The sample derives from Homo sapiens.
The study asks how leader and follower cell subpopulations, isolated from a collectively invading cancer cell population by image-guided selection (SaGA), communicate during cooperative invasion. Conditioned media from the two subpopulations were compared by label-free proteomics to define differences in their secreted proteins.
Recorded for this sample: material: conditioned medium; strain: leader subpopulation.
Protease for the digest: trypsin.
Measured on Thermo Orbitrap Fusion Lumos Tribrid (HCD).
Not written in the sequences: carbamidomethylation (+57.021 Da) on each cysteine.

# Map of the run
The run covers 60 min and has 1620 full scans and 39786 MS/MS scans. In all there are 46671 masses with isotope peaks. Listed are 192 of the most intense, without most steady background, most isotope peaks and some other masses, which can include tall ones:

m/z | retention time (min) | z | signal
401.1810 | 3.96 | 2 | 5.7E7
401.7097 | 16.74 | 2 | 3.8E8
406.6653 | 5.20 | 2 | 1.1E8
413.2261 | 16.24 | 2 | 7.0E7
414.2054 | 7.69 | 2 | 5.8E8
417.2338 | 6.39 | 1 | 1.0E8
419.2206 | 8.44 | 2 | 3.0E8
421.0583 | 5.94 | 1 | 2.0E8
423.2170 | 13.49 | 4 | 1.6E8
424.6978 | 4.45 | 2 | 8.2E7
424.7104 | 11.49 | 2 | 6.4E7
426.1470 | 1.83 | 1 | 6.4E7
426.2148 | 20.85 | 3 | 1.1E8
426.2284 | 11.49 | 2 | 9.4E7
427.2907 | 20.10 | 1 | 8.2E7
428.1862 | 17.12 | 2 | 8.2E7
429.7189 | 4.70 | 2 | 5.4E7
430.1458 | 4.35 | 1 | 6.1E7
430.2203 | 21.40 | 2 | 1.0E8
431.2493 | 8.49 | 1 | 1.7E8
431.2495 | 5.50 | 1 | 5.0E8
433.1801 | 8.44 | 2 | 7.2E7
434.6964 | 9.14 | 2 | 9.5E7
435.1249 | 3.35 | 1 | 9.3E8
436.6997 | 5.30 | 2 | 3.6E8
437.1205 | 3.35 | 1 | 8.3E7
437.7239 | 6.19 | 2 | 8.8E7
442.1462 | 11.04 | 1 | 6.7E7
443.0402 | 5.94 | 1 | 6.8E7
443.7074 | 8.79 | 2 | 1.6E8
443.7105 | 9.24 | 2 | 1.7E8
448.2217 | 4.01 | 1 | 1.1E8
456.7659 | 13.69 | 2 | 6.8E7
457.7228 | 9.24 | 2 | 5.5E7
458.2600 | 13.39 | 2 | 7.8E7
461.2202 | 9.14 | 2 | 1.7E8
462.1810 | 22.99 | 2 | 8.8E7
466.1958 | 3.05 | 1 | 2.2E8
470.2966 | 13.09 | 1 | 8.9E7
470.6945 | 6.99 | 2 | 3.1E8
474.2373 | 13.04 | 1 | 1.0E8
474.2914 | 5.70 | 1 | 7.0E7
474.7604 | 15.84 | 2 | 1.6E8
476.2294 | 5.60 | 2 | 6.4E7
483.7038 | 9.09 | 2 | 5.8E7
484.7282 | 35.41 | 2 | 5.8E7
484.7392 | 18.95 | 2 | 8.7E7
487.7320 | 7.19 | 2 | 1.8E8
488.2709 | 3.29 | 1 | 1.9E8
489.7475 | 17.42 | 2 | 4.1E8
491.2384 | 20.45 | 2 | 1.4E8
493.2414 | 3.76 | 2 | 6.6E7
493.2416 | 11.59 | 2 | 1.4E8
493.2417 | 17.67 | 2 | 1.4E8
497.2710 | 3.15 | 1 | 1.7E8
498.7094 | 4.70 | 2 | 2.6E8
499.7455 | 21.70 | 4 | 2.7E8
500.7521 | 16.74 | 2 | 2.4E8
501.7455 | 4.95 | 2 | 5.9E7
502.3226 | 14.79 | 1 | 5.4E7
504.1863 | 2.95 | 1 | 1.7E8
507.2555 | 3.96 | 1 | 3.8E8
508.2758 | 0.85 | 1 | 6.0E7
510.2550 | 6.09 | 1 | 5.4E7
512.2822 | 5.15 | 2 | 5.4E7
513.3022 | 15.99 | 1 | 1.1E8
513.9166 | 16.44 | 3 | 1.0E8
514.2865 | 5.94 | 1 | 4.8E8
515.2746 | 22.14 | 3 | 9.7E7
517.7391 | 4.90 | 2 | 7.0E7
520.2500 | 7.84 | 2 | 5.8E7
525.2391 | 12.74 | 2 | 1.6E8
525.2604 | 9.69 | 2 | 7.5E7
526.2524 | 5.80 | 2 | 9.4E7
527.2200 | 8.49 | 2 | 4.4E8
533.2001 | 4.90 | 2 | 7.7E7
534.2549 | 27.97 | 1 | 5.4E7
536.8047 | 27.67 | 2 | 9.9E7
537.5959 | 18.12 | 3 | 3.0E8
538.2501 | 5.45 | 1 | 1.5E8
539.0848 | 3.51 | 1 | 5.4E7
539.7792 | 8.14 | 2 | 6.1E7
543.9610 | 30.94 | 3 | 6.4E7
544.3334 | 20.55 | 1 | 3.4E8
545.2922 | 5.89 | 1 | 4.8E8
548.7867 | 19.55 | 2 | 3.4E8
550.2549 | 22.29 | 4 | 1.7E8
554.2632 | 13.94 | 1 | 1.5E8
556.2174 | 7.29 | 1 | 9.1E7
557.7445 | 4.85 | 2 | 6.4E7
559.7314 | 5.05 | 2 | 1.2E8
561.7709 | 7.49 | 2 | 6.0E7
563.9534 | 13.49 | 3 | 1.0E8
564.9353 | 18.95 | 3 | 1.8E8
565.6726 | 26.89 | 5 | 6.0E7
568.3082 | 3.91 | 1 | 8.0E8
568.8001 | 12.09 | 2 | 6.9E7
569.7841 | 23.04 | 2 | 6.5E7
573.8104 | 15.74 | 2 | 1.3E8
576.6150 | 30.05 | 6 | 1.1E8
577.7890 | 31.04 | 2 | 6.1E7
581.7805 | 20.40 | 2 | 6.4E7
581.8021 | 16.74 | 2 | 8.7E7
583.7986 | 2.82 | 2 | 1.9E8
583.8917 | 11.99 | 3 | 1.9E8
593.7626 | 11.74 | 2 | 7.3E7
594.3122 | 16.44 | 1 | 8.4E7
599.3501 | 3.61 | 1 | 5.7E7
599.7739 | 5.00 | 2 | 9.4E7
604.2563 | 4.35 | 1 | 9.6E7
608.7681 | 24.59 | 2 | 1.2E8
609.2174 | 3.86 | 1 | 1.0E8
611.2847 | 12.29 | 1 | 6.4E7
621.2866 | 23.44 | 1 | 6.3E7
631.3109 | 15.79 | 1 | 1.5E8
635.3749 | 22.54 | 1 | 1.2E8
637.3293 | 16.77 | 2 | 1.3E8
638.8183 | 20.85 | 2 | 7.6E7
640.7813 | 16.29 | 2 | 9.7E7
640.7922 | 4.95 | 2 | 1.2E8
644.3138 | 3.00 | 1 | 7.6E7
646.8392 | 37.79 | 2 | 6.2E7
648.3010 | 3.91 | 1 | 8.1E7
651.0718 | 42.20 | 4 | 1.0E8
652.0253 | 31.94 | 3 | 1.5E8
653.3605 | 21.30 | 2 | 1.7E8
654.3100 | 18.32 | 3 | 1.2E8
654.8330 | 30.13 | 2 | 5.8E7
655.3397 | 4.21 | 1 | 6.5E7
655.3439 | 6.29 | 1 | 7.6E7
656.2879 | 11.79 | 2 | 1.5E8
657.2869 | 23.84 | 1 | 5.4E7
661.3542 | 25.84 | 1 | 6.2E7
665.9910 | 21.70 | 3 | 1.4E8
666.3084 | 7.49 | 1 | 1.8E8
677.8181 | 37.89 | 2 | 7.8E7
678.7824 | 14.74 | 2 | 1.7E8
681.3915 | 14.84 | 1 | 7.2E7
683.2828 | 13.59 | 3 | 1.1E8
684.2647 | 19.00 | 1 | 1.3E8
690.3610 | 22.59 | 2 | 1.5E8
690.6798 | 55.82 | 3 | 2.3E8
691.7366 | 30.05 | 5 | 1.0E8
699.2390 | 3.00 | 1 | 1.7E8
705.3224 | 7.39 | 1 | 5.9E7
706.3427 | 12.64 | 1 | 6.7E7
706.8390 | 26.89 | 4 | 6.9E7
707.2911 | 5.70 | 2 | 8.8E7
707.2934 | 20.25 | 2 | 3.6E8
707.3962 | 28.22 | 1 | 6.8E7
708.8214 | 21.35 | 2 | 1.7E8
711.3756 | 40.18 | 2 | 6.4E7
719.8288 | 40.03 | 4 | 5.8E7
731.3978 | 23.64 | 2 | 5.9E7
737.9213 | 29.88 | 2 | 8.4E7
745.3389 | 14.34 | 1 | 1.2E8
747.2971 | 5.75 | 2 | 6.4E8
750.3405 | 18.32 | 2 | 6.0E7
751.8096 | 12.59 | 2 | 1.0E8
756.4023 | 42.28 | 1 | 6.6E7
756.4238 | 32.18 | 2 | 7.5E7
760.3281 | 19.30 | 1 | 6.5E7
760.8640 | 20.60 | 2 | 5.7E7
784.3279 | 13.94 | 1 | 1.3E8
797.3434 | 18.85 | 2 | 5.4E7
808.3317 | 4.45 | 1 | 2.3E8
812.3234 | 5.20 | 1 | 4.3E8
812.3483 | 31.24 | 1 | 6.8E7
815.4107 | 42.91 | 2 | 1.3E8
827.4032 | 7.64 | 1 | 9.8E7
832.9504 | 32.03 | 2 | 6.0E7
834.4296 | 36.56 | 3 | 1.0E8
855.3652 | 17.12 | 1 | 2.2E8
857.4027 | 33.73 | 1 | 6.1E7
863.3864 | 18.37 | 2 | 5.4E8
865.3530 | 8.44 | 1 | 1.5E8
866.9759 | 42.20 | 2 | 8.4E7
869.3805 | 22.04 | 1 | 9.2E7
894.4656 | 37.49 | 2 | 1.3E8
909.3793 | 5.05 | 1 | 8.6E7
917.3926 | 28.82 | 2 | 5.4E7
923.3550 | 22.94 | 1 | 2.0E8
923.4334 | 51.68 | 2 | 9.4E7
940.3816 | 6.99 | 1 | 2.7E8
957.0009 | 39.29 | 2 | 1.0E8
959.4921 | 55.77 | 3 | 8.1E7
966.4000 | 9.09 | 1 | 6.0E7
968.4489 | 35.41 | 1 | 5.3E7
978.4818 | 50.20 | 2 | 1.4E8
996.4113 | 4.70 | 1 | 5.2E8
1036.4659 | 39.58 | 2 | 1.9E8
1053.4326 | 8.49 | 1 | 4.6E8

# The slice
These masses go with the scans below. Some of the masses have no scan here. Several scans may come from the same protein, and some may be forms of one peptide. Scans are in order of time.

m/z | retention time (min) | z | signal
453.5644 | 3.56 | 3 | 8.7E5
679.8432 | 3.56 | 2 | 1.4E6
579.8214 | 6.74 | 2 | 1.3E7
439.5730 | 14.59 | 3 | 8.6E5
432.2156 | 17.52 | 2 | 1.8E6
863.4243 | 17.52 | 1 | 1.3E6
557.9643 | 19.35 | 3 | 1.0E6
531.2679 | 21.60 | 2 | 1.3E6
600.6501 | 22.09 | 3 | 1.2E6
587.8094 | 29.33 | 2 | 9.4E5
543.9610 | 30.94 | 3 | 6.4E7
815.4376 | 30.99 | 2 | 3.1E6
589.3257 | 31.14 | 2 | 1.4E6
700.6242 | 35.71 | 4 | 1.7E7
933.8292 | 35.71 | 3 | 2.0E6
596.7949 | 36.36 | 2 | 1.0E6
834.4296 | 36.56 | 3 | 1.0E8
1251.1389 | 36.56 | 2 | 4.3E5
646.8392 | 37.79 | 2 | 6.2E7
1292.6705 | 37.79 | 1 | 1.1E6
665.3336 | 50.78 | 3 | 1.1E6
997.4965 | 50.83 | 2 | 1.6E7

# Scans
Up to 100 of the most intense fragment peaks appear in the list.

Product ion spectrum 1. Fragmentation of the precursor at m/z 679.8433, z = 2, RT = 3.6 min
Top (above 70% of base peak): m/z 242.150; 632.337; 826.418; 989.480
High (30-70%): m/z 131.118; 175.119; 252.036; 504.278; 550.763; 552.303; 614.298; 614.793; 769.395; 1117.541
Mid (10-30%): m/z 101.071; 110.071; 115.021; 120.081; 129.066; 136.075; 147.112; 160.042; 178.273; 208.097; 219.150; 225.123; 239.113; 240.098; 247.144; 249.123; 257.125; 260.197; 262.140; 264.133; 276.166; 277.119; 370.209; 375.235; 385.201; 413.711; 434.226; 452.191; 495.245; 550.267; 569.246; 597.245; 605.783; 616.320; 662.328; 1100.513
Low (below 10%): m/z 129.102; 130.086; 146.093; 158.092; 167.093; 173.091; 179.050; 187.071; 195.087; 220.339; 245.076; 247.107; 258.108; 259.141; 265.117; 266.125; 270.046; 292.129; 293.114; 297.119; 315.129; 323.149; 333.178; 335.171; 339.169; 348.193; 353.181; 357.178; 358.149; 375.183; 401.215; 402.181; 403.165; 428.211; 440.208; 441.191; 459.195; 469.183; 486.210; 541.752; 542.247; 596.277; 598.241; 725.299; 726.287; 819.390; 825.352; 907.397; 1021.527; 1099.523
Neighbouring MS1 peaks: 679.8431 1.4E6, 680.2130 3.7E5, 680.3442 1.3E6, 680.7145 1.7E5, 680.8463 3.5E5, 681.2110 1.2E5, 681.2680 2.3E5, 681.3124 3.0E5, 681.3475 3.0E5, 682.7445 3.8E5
Peptide: IQQYGHQEVTR
Probability correct: 99%
Assignments:
  826.418 y7
  989.480 y8
  632.337 y5
  242.150 b2
  614.793 y10-NH3++
  1117.541 y9
  550.763 y9-NH3++
  614.298 y10-H2O++
  504.278 y4
  769.395 y6
  175.119 y1
  550.267 y9-H2O++
  375.235 y3
  225.123 b2-NH3
  110.071 imm(H)
  240.098 QE-H2O internal
  136.075 imm(Y)
  101.071 imm(Q)
  257.125 QQ internal
  370.209 b3
  276.166 y2
  385.201 y6++
  1100.513 y9-NH3
  413.711 y7++
  495.245 y8++
  264.133 QY-CO internal
  452.191 GHQE internal
  486.210 QYGH internal
  358.149 YGH internal
  195.087 GH internal
  266.125 HQ internal
  357.178 QEV internal
  292.129 QY internal
  1099.523 y9-H2O
  259.141 y2-NH3
  428.211 b7++
  323.149 GHQ internal
  353.181 b3-NH3
  258.108 QE internal
  167.093 GH-CO internal
  339.169 QEV-H2O internal
  158.092 y1-NH3

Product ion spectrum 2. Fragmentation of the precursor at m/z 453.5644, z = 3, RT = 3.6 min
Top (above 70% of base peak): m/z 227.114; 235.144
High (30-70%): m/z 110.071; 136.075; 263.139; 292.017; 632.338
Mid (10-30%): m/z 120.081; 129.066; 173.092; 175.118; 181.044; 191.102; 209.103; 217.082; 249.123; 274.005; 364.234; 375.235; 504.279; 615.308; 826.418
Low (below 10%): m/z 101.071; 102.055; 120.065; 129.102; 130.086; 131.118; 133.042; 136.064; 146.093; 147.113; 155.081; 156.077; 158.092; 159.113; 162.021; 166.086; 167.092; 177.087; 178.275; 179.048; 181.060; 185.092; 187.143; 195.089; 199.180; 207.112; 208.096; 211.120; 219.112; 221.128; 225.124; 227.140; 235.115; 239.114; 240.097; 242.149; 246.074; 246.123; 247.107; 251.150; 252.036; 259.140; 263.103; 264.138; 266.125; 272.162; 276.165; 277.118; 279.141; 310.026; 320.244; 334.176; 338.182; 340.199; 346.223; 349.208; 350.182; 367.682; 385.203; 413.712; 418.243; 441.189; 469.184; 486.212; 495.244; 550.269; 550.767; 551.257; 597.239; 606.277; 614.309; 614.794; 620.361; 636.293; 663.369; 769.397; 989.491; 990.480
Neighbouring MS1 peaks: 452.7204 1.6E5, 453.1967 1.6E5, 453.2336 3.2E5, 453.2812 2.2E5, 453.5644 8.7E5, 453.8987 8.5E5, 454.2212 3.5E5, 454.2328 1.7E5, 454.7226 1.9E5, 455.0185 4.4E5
Same neutral mass as scan 1, in a different charge state and at about the same time. Recurring here: scan 1's y3, y4, y5, y6, y6++, y7, y7++ and y8++.
Peptide: IQQYGHQEVTR
Probability correct: 99%
Assignments:
  136.075 imm(Y)
  110.071 imm(H)
  632.338 y5
  175.118 y1
  826.418 y7
  504.279 y4
  615.308 y5-NH3
  375.235 y3
  385.203 y6++
  550.767 y9-H2O++ M+1
  769.397 y6
  276.165 y2
  101.071 imm(Q)
  413.712 y7++
  102.055 imm(E)
  550.269 y9-H2O++
  486.212 QYGH internal
  495.244 y8++
  158.092 y1-NH3
  259.140 y2-NH3
  225.124 b2-NH3
  242.149 b2
  614.794 y10-NH3++

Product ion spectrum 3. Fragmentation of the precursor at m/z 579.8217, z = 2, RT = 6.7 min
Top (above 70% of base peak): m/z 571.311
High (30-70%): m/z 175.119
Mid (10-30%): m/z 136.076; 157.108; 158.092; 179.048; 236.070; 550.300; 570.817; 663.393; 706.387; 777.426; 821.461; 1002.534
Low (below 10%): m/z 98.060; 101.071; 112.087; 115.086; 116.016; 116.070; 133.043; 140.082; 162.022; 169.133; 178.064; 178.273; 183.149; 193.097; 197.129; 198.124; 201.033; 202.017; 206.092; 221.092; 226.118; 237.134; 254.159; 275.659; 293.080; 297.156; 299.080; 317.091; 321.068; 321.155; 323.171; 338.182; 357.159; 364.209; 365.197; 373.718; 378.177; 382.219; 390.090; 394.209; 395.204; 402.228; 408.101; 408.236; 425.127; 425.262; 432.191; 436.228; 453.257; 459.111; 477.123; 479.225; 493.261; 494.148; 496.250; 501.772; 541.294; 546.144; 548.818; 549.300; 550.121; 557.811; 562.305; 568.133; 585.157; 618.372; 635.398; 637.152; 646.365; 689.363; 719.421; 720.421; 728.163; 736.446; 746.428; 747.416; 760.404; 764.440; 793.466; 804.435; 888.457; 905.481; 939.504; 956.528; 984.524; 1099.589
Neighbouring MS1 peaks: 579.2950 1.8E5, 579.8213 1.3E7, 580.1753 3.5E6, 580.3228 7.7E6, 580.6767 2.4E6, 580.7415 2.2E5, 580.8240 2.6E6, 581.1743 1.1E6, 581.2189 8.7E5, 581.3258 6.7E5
Peptide: RPQAPITGYR
Probability correct: 99%
Assignments:
  571.311 precursor-NH3++
  175.119 y1
  570.817 precursor-H2O++
  136.076 imm(Y)
  157.108 y1-H2O
  1002.534 y9
  706.387 y6
  821.461 b8
  777.426 y7
  158.092 y1-NH3
  663.393 b6
  453.257 b4
  635.398 a6
  237.134 b2-NH3
  956.528 a9
  321.155 y2-NH3
  112.087 imm(R-NH3)
  378.177 y3-NH3
  193.097 GY-CO internal
  479.225 y4-NH3
  226.118 PQ internal
  501.772 y9++
  764.440 b7
  905.481 y8
  297.156 PQA internal
  425.262 a4
  984.524 b9
  436.228 b4-NH3
  275.659 b5++
  646.365 b6-NH3
  804.435 b8-NH3
  496.250 y4
  395.204 y3
  793.466 a8
  394.209 PQAP internal
  254.159 b2
  736.446 a7
  221.092 GY internal
  689.363 y6-NH3
  402.228 b8-H2O++
  747.416 b7-NH3
  888.457 y8-NH3
  365.197 b3-NH3
  760.404 y7-NH3
  373.718 b7-H2O++
  101.071 imm(Q)
  382.219 b3
  338.182 y2
  493.261 y9-NH3++
  746.428 b7-H2O
  198.124 PQ-CO internal
  364.209 b3-H2O

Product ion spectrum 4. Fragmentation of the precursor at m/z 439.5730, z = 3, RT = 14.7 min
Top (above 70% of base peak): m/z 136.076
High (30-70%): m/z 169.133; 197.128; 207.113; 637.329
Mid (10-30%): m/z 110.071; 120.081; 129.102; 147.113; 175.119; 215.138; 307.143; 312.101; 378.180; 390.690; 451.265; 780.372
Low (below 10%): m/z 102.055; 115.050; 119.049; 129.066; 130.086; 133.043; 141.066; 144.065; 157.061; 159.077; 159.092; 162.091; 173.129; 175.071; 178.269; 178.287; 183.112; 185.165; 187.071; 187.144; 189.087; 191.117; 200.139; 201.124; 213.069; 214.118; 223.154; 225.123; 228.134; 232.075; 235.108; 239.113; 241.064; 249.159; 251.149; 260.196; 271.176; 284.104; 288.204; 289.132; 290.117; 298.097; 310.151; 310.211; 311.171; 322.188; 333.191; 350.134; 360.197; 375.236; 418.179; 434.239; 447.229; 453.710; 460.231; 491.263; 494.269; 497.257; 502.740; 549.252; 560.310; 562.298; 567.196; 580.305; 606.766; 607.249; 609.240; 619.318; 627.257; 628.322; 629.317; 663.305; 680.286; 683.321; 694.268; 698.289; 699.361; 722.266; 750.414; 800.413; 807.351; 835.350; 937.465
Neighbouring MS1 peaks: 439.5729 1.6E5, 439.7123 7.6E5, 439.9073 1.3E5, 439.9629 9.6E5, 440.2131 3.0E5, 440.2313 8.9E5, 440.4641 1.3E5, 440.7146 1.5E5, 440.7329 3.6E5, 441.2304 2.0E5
Peptide: IPVNLPGEHGQR
Probability correct: 70%
Assignments:
  110.071 imm(H)
  780.372 y7
  175.119 y1
  390.690 y7++
  102.055 imm(E)
  683.321 y6
  447.229 y8++
  360.197 y3
  497.257 y4
  310.211 b3

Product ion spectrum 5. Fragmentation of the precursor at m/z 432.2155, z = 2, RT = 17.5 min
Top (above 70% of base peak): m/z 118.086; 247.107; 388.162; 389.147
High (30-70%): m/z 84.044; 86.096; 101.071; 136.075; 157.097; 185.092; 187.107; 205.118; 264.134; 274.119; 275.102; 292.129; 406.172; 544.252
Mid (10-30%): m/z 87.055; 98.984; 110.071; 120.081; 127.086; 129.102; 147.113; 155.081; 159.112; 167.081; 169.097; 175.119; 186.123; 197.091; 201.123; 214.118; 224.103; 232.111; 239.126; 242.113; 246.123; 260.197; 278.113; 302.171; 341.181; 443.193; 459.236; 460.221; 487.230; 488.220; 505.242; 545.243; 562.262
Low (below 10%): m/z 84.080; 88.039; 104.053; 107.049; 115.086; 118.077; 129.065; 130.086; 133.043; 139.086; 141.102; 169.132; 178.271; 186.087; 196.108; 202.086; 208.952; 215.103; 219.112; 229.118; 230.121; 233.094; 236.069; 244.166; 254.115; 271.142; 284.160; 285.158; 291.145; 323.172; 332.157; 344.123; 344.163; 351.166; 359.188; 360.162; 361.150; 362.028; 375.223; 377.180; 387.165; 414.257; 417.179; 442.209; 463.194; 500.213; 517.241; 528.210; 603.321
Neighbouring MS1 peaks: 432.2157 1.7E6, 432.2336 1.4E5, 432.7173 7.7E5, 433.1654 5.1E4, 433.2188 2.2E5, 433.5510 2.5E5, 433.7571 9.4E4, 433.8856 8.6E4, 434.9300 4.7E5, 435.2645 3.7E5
Peptide: QYNVGPSV
Probability correct: 99%
Assignments:
  118.086 y1
  389.147 b3-NH3
  388.162 b3-H2O
  406.172 b3
  136.075 imm(Y)
  292.129 b2
  187.107 y2-H2O
  84.044 imm(Q-NH3)
  101.071 a1
  205.118 y2
  275.102 b2-NH3
  264.134 a2
  544.252 b5-H2O
  274.119 b2-H2O
  185.092 PS internal
  157.097 VG internal
  127.086 GP-CO internal
  214.118 NV internal
  278.113 YN internal
  302.171 y3
  186.123 NV-CO internal
  87.055 imm(N)
  155.081 GP internal
  487.230 b4-H2O
  242.113 GPS internal
  167.081 PS-H2O internal
  224.103 GPS-H2O internal
  129.102 VG-CO internal
  562.262 b5
  505.242 b4
  341.181 y4-H2O
  284.160 y3-H2O
  377.180 YNV internal
  359.188 y4
  271.142 NVG internal

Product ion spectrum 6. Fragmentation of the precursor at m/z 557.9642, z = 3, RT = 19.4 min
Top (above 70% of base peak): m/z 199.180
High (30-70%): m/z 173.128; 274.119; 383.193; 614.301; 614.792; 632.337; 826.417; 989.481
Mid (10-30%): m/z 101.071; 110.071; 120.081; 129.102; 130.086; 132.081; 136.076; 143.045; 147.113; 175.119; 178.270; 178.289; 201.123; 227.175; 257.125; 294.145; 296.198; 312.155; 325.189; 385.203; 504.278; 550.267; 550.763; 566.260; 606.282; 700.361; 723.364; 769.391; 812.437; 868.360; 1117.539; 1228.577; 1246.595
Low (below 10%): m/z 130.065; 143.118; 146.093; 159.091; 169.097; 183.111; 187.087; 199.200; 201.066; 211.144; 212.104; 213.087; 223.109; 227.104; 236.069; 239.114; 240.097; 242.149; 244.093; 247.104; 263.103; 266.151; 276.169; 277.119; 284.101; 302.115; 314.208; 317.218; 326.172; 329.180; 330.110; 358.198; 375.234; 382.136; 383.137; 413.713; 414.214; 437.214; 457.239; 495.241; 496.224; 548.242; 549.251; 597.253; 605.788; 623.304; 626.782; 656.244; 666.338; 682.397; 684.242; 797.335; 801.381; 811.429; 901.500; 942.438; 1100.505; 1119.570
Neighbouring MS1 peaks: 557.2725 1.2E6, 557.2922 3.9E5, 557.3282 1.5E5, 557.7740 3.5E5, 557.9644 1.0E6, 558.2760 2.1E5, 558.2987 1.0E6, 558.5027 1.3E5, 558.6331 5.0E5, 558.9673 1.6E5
Relative to scan 1, the neutral mass is about 313.20 Da heavier. The peaks in common include scan 1's y5, y6, y6++, y7, y7++, y8, y8++ and y9.
Peptide: LISIQQYGHQEVTR
Probability correct: 99%
Assignments:
  199.180 a2
  826.417 y7
  173.128 IS-CO internal
  614.792 y10-NH3++
  989.481 y8
  632.337 y5
  614.301 y10-H2O++
  1117.539 y9
  136.076 imm(Y)
  769.391 y6
  550.763 y9-NH3++
  227.175 b2
  201.123 IS internal
  110.071 imm(H)
  723.364 y12++
  504.278 y4
  296.198 b3-H2O
  101.071 imm(Q)
  257.125 QQ internal
  175.119 y1
  385.203 y6++
  550.267 y9-H2O++
  1228.577 y10-NH3
  375.234 y3
  329.180 SIQ internal
  495.241 y8++
  1100.505 y9-NH3
  276.169 y2
  314.208 b3
  623.304 y10++
  242.149 IQ internal
  414.214 y7++ M+1
  457.239 SIQQ internal
  413.713 y7++
  183.111 IS-H2O internal

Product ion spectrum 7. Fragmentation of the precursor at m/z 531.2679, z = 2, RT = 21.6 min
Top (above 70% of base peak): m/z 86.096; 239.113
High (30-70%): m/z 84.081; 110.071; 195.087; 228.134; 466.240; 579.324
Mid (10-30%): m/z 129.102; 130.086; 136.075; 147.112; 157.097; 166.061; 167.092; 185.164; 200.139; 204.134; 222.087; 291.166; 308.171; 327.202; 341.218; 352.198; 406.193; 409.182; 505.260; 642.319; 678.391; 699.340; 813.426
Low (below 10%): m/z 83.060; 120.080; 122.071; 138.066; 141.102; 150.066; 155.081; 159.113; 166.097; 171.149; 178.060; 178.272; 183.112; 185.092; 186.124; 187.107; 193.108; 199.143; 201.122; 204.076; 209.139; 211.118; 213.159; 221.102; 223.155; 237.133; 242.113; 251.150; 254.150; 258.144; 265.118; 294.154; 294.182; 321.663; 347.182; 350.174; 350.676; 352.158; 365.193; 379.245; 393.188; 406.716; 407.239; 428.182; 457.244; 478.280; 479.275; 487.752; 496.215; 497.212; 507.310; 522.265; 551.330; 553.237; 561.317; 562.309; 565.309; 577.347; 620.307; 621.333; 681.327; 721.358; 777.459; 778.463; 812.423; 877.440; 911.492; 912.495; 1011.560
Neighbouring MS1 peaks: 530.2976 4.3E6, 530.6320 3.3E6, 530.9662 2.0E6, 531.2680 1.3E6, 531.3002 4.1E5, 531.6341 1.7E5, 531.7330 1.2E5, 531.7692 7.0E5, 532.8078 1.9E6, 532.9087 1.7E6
Peptide: SPGVTYYFK
Probability correct: 90%
Assignments:
  84.081 imm(K-NH3)
  129.102 y1-H2O
  147.112 y1
  130.086 y1-NH3
  157.097 a2
  136.075 imm(Y)
  120.080 imm(F)
  457.244 y3
  242.113 b3
  185.092 b2
  522.265 precursor-H2O++
  487.752 y8++
  294.182 y2
  721.358 y5
  877.440 y7
  620.307 y4

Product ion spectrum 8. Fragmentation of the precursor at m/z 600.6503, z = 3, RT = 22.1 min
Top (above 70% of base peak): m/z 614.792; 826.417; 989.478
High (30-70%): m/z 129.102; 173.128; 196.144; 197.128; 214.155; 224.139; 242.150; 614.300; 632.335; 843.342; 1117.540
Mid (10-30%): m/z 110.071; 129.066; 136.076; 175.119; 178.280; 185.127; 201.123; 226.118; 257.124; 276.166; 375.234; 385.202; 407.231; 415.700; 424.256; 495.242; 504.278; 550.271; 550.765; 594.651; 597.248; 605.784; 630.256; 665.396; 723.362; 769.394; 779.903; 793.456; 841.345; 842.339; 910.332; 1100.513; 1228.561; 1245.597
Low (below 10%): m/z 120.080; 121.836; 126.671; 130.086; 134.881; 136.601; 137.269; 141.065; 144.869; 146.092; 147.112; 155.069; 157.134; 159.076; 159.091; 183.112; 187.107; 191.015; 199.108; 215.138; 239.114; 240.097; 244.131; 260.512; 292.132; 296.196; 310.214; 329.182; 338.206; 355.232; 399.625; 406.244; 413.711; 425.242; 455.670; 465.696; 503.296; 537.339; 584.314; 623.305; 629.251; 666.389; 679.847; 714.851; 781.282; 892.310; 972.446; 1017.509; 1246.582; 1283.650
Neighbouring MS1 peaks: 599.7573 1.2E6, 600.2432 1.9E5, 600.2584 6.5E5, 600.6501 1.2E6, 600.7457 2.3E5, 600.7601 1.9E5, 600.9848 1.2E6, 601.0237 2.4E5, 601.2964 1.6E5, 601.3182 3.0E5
Relative to scan 6, this peptide measures about 128.06 Da heavier. The peaks in common include scan 6's y6++, y7, y7++, y8, y8++, y9, y10++ and y12++. Shifted by that mass: that scan's b2 to 355.232 (b3 here).
Peptide: QLISIQQYGHQEVTR
Probability correct: 99%
Assignments:
  826.417 y7
  614.792 y10-NH3++
  989.478 y8
  173.128 IS-CO internal
  214.155 a2
  632.335 y5
  1117.540 y9
  224.139 b2-H2O
  614.300 y10-H2O++
  242.150 b2
  769.394 y6
  723.362 y12++
  504.278 y4
  385.202 y6++
  110.071 imm(H)
  201.123 IS internal
  175.119 y1
  550.765 y9-NH3++
  779.903 y13++
  136.076 imm(Y)
  1245.597 y10
  257.124 QQ internal
  375.234 y3
  550.271 y9-H2O++
  424.256 b4-H2O
  495.242 y8++
  594.651 precursor-H2O+++
  1100.513 y9-NH3
  665.396 b6-H2O
  276.166 y2
  793.456 b7-H2O
  1228.561 y10-NH3
  714.851 y12-NH3++
  413.711 y7++
  623.305 y10++
  338.206 b3-NH3
  329.182 SIQ internal
  425.242 b4-NH3
  537.339 b5-H2O
  679.847 y11++
  183.112 IS-H2O internal
  355.232 b3
  972.446 y8-NH3
  244.131 y4-NH3++
  666.389 b6-NH3

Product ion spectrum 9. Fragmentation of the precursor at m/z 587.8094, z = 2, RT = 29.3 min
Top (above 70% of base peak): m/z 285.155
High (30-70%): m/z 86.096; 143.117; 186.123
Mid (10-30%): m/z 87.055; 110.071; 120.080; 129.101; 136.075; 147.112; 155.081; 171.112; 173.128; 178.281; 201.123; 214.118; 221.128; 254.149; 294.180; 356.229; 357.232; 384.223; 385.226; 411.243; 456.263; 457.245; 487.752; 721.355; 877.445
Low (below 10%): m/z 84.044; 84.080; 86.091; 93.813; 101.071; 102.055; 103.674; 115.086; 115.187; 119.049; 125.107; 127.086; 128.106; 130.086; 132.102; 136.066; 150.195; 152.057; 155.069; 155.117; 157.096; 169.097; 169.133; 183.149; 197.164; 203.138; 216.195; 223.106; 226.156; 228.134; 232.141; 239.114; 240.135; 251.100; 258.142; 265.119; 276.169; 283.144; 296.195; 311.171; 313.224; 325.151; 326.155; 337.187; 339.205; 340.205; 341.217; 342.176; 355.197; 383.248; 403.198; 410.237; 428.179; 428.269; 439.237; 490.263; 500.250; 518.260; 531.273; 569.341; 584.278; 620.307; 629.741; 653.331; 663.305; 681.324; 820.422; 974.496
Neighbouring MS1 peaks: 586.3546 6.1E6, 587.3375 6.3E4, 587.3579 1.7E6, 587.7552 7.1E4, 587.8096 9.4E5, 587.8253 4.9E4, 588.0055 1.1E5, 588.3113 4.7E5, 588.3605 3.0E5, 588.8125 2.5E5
Relative to scan 7, the neutral mass is about 113.08 Da heavier. The peaks in common include scan 7's y1, y2, y3, y4, y5, y7 and y8++. Moved by the same mass: that scan's b3 to 355.197 (b4 here).
Peptide: LSPGVTYYFK
Probability correct: 99%
Assignments:
  86.096 imm(L/I)
  487.752 y8++
  136.075 imm(Y)
  877.445 y7
  294.180 y2
  173.128 a2
  457.245 y3
  721.355 y5
  120.080 imm(F)
  147.112 y1
  201.123 b2
  129.101 y1-H2O
  254.149 PGV internal
  620.307 y4
  337.187 b4-H2O
  130.086 y1-NH3
  518.260 PGVTY internal
  428.179 TYY internal
  355.197 b4
  820.422 y6
  974.496 y8
  240.135 GVT-H2O internal
  84.080 imm(K-NH3)
  681.324 PGVTYY internal
  276.169 y2-H2O
  531.273 y9++
  258.142 GVT internal

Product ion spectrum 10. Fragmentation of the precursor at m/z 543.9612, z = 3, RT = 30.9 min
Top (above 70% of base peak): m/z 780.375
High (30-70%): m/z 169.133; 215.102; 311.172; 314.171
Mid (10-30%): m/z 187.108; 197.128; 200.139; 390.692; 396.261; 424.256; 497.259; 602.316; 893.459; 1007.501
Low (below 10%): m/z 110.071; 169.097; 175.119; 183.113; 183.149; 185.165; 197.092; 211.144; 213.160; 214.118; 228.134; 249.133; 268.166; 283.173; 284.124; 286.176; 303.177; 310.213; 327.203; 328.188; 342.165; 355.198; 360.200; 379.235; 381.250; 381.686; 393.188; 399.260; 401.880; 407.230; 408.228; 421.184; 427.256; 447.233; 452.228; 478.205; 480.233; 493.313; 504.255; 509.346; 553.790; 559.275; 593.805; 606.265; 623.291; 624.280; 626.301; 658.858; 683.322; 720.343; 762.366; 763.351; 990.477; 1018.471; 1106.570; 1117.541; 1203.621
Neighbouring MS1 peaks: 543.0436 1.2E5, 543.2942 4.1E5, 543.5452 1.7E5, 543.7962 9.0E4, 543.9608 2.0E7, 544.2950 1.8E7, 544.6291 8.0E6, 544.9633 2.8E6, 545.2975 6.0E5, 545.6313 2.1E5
Peptide: VDVIPVNLPGEHGQR
Probability correct: 99%
Assignments:
  780.375 y7
  311.172 PVN internal
  215.102 b2
  314.171 b3
  169.133 PV-CO internal
  1007.501 y9
  390.692 y7++
  197.128 PV internal
  497.259 y4
  187.108 a2
  424.256 IPVN internal
  602.316 y11++
  893.459 y8
  200.139 NL-CO internal
  185.165 VI-CO internal
  683.322 y6
  763.351 y7-NH3
  214.118 VN internal
  1203.621 y11
  360.200 y3
  1106.570 y10
  286.176 a3
  175.119 y1
  504.255 y9++
  553.790 y10++
  990.477 y9-NH3
  399.260 a4
  447.233 y8++
  268.166 LPG internal
  228.134 NL internal
  328.188 DVI internal
  593.805 y11-NH3++
  211.144 IP internal
  421.184 PGEH internal
  762.366 y7-H2O
  626.301 y5
  606.265 PGEHGQ internal
  480.233 y4-NH3
  183.149 IP-CO internal
  213.160 VI internal
  658.858 y12++
  427.256 b4
  327.203 VNL internal
  381.686 y7-H2O++
  249.133 y4++
  284.124 PGE internal
  110.071 imm(H)
  478.205 PGEHG internal
  197.092 b2-H2O
  303.177 y2
  310.213 VIP internal
  342.165 y6++

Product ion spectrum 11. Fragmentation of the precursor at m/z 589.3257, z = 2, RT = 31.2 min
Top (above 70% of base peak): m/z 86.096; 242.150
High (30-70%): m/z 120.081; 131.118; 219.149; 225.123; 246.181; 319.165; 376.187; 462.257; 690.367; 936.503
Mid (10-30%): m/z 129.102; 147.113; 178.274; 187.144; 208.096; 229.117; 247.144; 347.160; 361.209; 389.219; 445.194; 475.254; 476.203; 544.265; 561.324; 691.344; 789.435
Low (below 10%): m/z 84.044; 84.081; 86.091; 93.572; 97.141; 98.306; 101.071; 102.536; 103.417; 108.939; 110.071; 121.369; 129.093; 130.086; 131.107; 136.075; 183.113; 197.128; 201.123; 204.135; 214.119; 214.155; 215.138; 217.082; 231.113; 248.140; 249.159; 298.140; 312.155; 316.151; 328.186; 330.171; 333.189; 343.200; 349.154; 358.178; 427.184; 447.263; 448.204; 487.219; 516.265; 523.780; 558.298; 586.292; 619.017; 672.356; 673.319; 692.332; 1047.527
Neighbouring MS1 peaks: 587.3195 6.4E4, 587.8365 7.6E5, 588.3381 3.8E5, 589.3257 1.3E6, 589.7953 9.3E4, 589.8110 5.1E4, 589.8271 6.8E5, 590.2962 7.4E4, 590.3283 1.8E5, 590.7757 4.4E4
Peptide: LQFVEVTDVK
Probability correct: 99%
Assignments:
  86.096 imm(L/I)
  242.150 b2
  246.181 y2
  936.503 y8
  462.257 y4
  225.123 b2-NH3
  120.081 imm(F)
  219.149 FV-CO internal
  690.367 y6
  376.187 FVE internal
  789.435 y7
  561.324 y5
  247.144 FV internal
  147.113 y1
  361.209 y3
  445.194 EVTD internal
  129.102 y1-H2O
  389.219 b3
  229.117 VE internal
  475.254 FVEV internal
  201.123 VT internal
  130.086 y1-NH3
  316.151 VTD internal
  328.186 VEV internal
  672.356 y6-H2O
  84.044 imm(E-H2O)
  101.071 imm(Q)
  523.780 y9-H2O++
  84.081 imm(K-NH3)
  1047.527 y9-NH3
  183.113 VT-H2O internal
  217.082 TD internal
  358.178 FVE-H2O internal
  298.140 VTD-H2O internal
  343.200 y3-H2O
  214.155 a2

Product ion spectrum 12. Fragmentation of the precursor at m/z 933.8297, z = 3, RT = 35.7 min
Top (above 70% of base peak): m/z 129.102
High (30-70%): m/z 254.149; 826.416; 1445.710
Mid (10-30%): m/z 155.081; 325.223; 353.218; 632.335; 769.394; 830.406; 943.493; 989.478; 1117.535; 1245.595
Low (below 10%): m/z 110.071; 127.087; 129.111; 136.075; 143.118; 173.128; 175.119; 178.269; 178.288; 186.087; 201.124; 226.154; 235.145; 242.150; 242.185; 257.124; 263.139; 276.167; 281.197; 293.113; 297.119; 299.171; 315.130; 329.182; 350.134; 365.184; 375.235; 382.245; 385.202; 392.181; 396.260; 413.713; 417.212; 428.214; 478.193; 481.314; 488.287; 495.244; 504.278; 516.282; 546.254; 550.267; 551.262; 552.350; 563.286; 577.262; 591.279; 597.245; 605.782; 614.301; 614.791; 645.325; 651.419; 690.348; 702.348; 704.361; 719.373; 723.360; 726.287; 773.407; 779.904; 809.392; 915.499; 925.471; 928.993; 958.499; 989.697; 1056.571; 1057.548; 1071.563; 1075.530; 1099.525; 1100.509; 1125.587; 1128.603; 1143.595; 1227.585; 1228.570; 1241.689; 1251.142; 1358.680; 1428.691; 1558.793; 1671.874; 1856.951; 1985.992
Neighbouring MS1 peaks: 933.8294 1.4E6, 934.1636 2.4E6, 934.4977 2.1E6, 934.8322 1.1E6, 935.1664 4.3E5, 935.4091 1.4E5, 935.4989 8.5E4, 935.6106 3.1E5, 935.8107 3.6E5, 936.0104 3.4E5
Compared with scan 8, this peptide measures about 999.54 Da heavier. Shared peaks include that scan's y7, y7++, y8, y8++, y9, y10, y12++ and y13++. Moved by the same mass: that scan's b2 to 1241.689 (b12 here).
Peptide: GLKPGVVYEGQLISIQQYGHQEVTR
Probability correct: 99%
Assignments:
  826.416 y7
  1445.710 y12
  254.149 PGV internal
  989.478 y8
  1245.595 y10
  1117.535 y9
  353.218 PGVV internal
  155.081 PG internal
  632.335 y5
  769.394 y6
  1558.793 y13
  1358.680 y11
  1228.570 y10-NH3
  504.278 y4
  645.325 PGVVYE internal
  175.119 y1
  1128.603 b11
  516.282 PGVVY internal
  375.235 y3
  143.118 a2
  136.075 imm(Y)
  1100.509 y9-NH3
  276.167 y2
  651.419 b7
  226.154 KP internal
  723.360 y12++
  1428.691 y12-NH3
  293.113 YE internal
  186.087 GQ internal
  478.193 YEGQ internal
  299.171 GQL internal
  614.791 y10-NH3++
  1241.689 b12
  315.130 EGQ internal
  1251.142 y22++
  297.119 EGQ-H2O internal
  382.245 KPGV internal
  385.202 y6++
  614.301 y10-H2O++
  173.128 IS-CO internal
  263.139 VY internal
  552.350 b6
  1227.585 y10-H2O
  281.197 b3-H2O
  809.392 y7-NH3
  1856.951 y16
  1671.874 y14
  350.134 YEG internal
  1099.525 y9-H2O
  428.214 EGQL internal
  550.267 y9-H2O++
  396.260 b4
  257.124 QQ internal
  110.071 imm(H)
  242.150 QL internal
  392.181 VYE internal
  779.904 y13++
  242.185 LK internal
  495.244 y8++
  201.124 IS internal
  235.145 VY-CO internal
  1985.992 y17
  329.182 SIQ internal
  413.713 y7++
  127.087 PG-CO internal

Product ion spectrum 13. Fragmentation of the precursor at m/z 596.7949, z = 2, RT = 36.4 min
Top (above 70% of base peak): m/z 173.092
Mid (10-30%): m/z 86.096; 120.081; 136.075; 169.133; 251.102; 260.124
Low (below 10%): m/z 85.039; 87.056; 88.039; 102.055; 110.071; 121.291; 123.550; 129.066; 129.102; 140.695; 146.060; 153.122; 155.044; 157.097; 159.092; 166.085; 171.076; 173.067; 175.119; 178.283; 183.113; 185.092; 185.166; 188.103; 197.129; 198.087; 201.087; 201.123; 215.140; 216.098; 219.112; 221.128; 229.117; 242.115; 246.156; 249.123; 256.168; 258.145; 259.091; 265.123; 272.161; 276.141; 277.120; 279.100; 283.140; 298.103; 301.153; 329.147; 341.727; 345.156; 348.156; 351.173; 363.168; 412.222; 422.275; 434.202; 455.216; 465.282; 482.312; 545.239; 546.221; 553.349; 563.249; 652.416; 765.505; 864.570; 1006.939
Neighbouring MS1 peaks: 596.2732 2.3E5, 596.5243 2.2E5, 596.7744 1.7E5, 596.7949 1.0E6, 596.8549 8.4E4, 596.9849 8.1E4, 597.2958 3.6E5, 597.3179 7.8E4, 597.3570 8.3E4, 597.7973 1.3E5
Peptide: NTFAEVTGLSPG
Probability correct: 99%
Assignments:
  173.092 y2
  120.081 imm(F)
  260.124 y3
  86.096 imm(L/I)
  216.098 b2
  201.123 VT internal
  157.097 SP-CO internal
  185.092 SP internal
  188.103 a2
  363.168 b3
  563.249 b5
  434.202 b4
  545.239 b5-H2O
  345.156 b3-H2O
  348.156 FAE internal
  219.112 FA internal
  258.145 VTG internal
  102.055 imm(E)
  546.221 b5-NH3
  221.128 TF-CO internal
  198.087 b2-H2O
  249.123 TF internal
  242.115 y3-H2O
  229.117 EV internal
  201.087 AE internal
  412.222 y5-H2O
  272.161 TGL internal
  183.113 VT-H2O internal
  87.056 a1

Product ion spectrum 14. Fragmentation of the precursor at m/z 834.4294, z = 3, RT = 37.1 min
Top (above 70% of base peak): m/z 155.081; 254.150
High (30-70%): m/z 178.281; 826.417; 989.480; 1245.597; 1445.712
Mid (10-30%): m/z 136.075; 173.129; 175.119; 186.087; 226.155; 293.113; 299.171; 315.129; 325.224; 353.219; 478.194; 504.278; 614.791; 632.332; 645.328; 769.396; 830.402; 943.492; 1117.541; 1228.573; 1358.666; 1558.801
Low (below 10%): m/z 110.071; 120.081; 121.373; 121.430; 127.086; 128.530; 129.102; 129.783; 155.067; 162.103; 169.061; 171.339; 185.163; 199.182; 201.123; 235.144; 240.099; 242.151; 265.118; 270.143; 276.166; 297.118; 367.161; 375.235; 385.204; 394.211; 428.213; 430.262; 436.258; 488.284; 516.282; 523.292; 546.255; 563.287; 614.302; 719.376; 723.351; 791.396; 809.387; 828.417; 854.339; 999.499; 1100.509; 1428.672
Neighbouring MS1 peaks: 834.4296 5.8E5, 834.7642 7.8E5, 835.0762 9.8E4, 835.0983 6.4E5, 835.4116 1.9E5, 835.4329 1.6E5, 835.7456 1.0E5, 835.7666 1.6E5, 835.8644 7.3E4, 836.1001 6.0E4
Relative to scan 12, the neutral mass is about 298.20 Da lighter. Recurring here: scan 12's y7, y8, y9, y10, y11, y12, y12++ and y13. Shifted by that mass: scan 12's b6 to 254.150 (b3 here), b7 to 353.219 (b4 here), b11 to 830.402 (b8 here), b12 to 943.492 (b9 here).
Peptide: PGVVYEGQLISIQQYGHQEVTR
Probability correct: 99%
Assignments:
  254.150 b3
  155.081 b2
  826.417 y7
  1445.712 y12
  989.480 y8
  1245.597 y10
  325.224 a4
  1117.541 y9
  353.219 b4
  632.332 y5
  830.402 b8
  1228.573 y10-NH3
  315.129 EGQ internal
  1358.666 y11
  186.087 GQ internal
  136.075 imm(Y)
  504.278 y4
  614.791 y10-NH3++
  293.113 YE internal
  173.129 IS-CO internal
  645.328 b6
  769.396 y6
  226.155 a3
  1558.801 y13
  299.171 GQL internal
  478.194 YEGQ internal
  943.492 b9
  175.119 y1
  488.284 a5
  428.213 EGQL internal
  297.118 EGQ-H2O internal
  516.282 b5
  375.235 y3
  127.086 a2
  1100.509 y9-NH3
  265.118 YE-CO internal
  276.166 y2
  1428.672 y12-NH3
  809.387 y7-NH3
  385.204 y6++
  999.499 b18++
  242.151 QL internal
  828.417 precursor-H2O+++
  723.351 y12++
  201.123 IS internal
  110.071 imm(H)
  614.302 y10-H2O++

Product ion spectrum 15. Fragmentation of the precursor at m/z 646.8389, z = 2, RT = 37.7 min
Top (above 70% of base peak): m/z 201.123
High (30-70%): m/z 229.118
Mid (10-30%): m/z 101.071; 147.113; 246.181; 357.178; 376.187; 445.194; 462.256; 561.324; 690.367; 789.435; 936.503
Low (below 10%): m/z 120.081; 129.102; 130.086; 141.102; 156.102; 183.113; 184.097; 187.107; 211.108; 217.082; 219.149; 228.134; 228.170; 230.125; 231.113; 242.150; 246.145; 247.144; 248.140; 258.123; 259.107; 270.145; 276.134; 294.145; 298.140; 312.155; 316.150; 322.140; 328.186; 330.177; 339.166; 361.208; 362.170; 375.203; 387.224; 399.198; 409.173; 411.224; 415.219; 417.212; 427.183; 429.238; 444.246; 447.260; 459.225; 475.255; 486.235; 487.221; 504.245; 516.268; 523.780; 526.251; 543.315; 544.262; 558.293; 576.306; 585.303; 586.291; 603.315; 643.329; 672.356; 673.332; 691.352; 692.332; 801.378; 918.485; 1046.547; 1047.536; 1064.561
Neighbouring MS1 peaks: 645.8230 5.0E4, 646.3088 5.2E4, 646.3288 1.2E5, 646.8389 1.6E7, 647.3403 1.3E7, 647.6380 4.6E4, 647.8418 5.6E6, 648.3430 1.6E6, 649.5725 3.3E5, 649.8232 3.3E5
Compared with scan 11, the neutral mass is about 115.03 Da heavier. Shared peaks include scan 11's y1, y2, y3, y4, y5, y6, y7 and y8. Moved by the same mass: scan 11's b2 to 357.178 (b3 here), b3 to 504.245 (b4 here).
Peptide: DLQFVEVTDVK
Probability correct: 99%
Assignments:
  201.123 a2
  229.118 b2
  246.181 y2
  101.071 imm(Q)
  462.256 y4
  690.367 y6
  936.503 y8
  789.435 y7
  357.178 b3
  561.324 y5
  147.113 y1
  376.187 FVE internal
  445.194 EVTD internal
  361.208 y3
  316.150 VTD internal
  504.245 b4
  523.780 y9-H2O++
  247.144 FV internal
  219.149 FV-CO internal
  248.140 QF-CO internal
  129.102 y1-H2O
  487.221 b4-NH3
  672.356 y6-H2O
  130.086 y1-NH3
  276.134 QF internal
  1047.536 y9-NH3
  217.082 TD internal
  475.255 FVEV internal
  328.186 VEV internal
  120.081 imm(F)
  486.235 b4-H2O
  242.150 LQ internal
  339.166 b3-H2O
  375.203 QFV internal
  1064.561 y9
  228.170 y2-H2O
  298.140 VTD-H2O internal
  415.219 VTDV internal
  211.108 b2-H2O
  586.291 b5-NH3
  585.303 b5-H2O
  444.246 y4-H2O
  603.315 b5
  429.238 VEVT internal
  543.315 y5-H2O
  918.485 y8-H2O
  1046.547 y9-H2O

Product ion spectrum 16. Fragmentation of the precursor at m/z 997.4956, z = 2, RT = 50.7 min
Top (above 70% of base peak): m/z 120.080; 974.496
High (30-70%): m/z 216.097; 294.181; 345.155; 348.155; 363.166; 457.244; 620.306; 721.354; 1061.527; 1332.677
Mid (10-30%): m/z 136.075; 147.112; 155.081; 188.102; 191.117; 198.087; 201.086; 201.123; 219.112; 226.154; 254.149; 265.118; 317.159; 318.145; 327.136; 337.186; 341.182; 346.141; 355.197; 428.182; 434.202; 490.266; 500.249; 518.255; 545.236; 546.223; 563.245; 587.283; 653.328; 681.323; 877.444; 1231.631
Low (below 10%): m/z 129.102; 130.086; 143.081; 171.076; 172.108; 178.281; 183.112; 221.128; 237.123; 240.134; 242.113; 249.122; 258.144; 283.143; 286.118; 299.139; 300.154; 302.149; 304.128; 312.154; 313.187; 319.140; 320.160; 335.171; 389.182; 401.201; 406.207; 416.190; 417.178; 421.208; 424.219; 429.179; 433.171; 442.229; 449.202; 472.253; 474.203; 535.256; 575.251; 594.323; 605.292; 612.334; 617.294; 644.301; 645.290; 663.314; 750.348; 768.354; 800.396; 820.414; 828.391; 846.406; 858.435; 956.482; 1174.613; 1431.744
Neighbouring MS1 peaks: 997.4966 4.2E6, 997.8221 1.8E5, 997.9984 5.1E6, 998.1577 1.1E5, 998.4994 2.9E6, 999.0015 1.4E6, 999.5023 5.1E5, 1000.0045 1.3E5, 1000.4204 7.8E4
Relative to scan 13, the neutral mass is about 801.40 Da heavier. The peaks in common include that scan's b2, b3, b4 and b5. Moved by the same mass: scan 13's y2 to 974.496 (y8 here), y3 to 1061.527 (y9 here).
Peptide: NTFAEVTGLSPGVTYYFK
Probability correct: 99%
Assignments:
  974.496 y8
  120.080 imm(F)
  216.097 b2
  721.354 y5
  363.166 b3
  1061.527 y9
  457.244 y3
  345.155 b3-H2O
  294.181 y2
  620.306 y4
  1332.677 y12
  348.155 FAE internal
  434.202 b4
  198.087 b2-H2O
  1231.631 y11
  254.149 PGV internal
  188.102 a2
  219.112 FA internal
  355.197 GLSP internal
  681.323 PGVTYY internal
  563.245 b5
  428.182 TYY internal
  265.118 TY internal
  201.086 AE internal
  191.117 FA-CO internal
  327.136 YY internal
  545.236 b5-H2O
  147.112 y1
  341.182 SPGV internal
  546.223 b5-NH3
  877.444 y7
  155.081 PG internal
  346.141 b3-NH3
  136.075 imm(Y)
  201.123 VT internal
  221.128 TF-CO internal
  320.160 TFA internal
  129.102 y1-H2O
  249.122 TF internal
  1431.744 y13
  237.123 TY-CO internal
  416.190 b4-H2O
  242.113 SPG internal
  417.178 b4-NH3
  449.202 TFAE internal
  1174.613 y10
  335.171 a3
  299.139 YY-CO internal
  820.414 y6
  644.301 b6-H2O
  302.149 TFA-H2O internal
  300.154 AEV internal
  956.482 y8-H2O
  645.290 b6-NH3
  258.144 VTG internal
  130.086 y1-NH3
  401.201 AEVT internal
  406.207 a4
  183.112 VT-H2O internal
  421.208 GVTY internal
  575.251 TYYF internal
  474.203 YYF internal
  240.134 VTG-H2O internal

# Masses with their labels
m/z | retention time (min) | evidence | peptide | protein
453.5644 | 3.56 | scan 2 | IQQYGHQEVTR | FN1
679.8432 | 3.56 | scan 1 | IQQYGHQEVTR | FN1
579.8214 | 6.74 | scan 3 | RPQAPITGYR | FN1
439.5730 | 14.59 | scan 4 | IPVNLPGEHGQR (uncertain) | FN1, if the peptide is right
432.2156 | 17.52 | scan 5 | QYNVGPSV | FN1
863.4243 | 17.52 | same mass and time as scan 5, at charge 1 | QYNVGPSV | FN1
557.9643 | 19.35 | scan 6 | LISIQQYGHQEVTR | FN1
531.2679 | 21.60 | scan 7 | SPGVTYYFK | FN1
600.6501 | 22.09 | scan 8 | QLISIQQYGHQEVTR | FN1
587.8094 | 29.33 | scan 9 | LSPGVTYYFK | FN1
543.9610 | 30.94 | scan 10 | VDVIPVNLPGEHGQR | FN1
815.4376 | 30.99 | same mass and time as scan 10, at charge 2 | VDVIPVNLPGEHGQR | FN1
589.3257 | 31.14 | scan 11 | LQFVEVTDVK | FN1
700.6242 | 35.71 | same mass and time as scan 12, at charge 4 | GLKPGVVYEGQLISIQQYGHQEVTR | FN1
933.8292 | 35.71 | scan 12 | GLKPGVVYEGQLISIQQYGHQEVTR | FN1
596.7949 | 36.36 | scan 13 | NTFAEVTGLSPG | FN1
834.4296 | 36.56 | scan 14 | PGVVYEGQLISIQQYGHQEVTR | FN1
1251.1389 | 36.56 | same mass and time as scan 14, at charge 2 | PGVVYEGQLISIQQYGHQEVTR | FN1
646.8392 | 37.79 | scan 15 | DLQFVEVTDVK | FN1
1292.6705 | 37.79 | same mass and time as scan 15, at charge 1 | DLQFVEVTDVK | FN1
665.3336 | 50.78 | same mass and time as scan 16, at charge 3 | NTFAEVTGLSPGVTYYFK | FN1
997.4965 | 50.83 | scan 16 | NTFAEVTGLSPGVTYYFK | FN1

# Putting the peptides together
- Scans 1, 2, 3, 5, 6, 7, 8, 9, 10, 11, 12, 13, 14, 15 and 16: 14 peptides of Fibronectin (FN1, P02751). These scans cover residues 670-694, 833-842, 912-922, 939-953, 959-976 and 1041-1048 of its 2477 residues. Scan 4 may belong here too.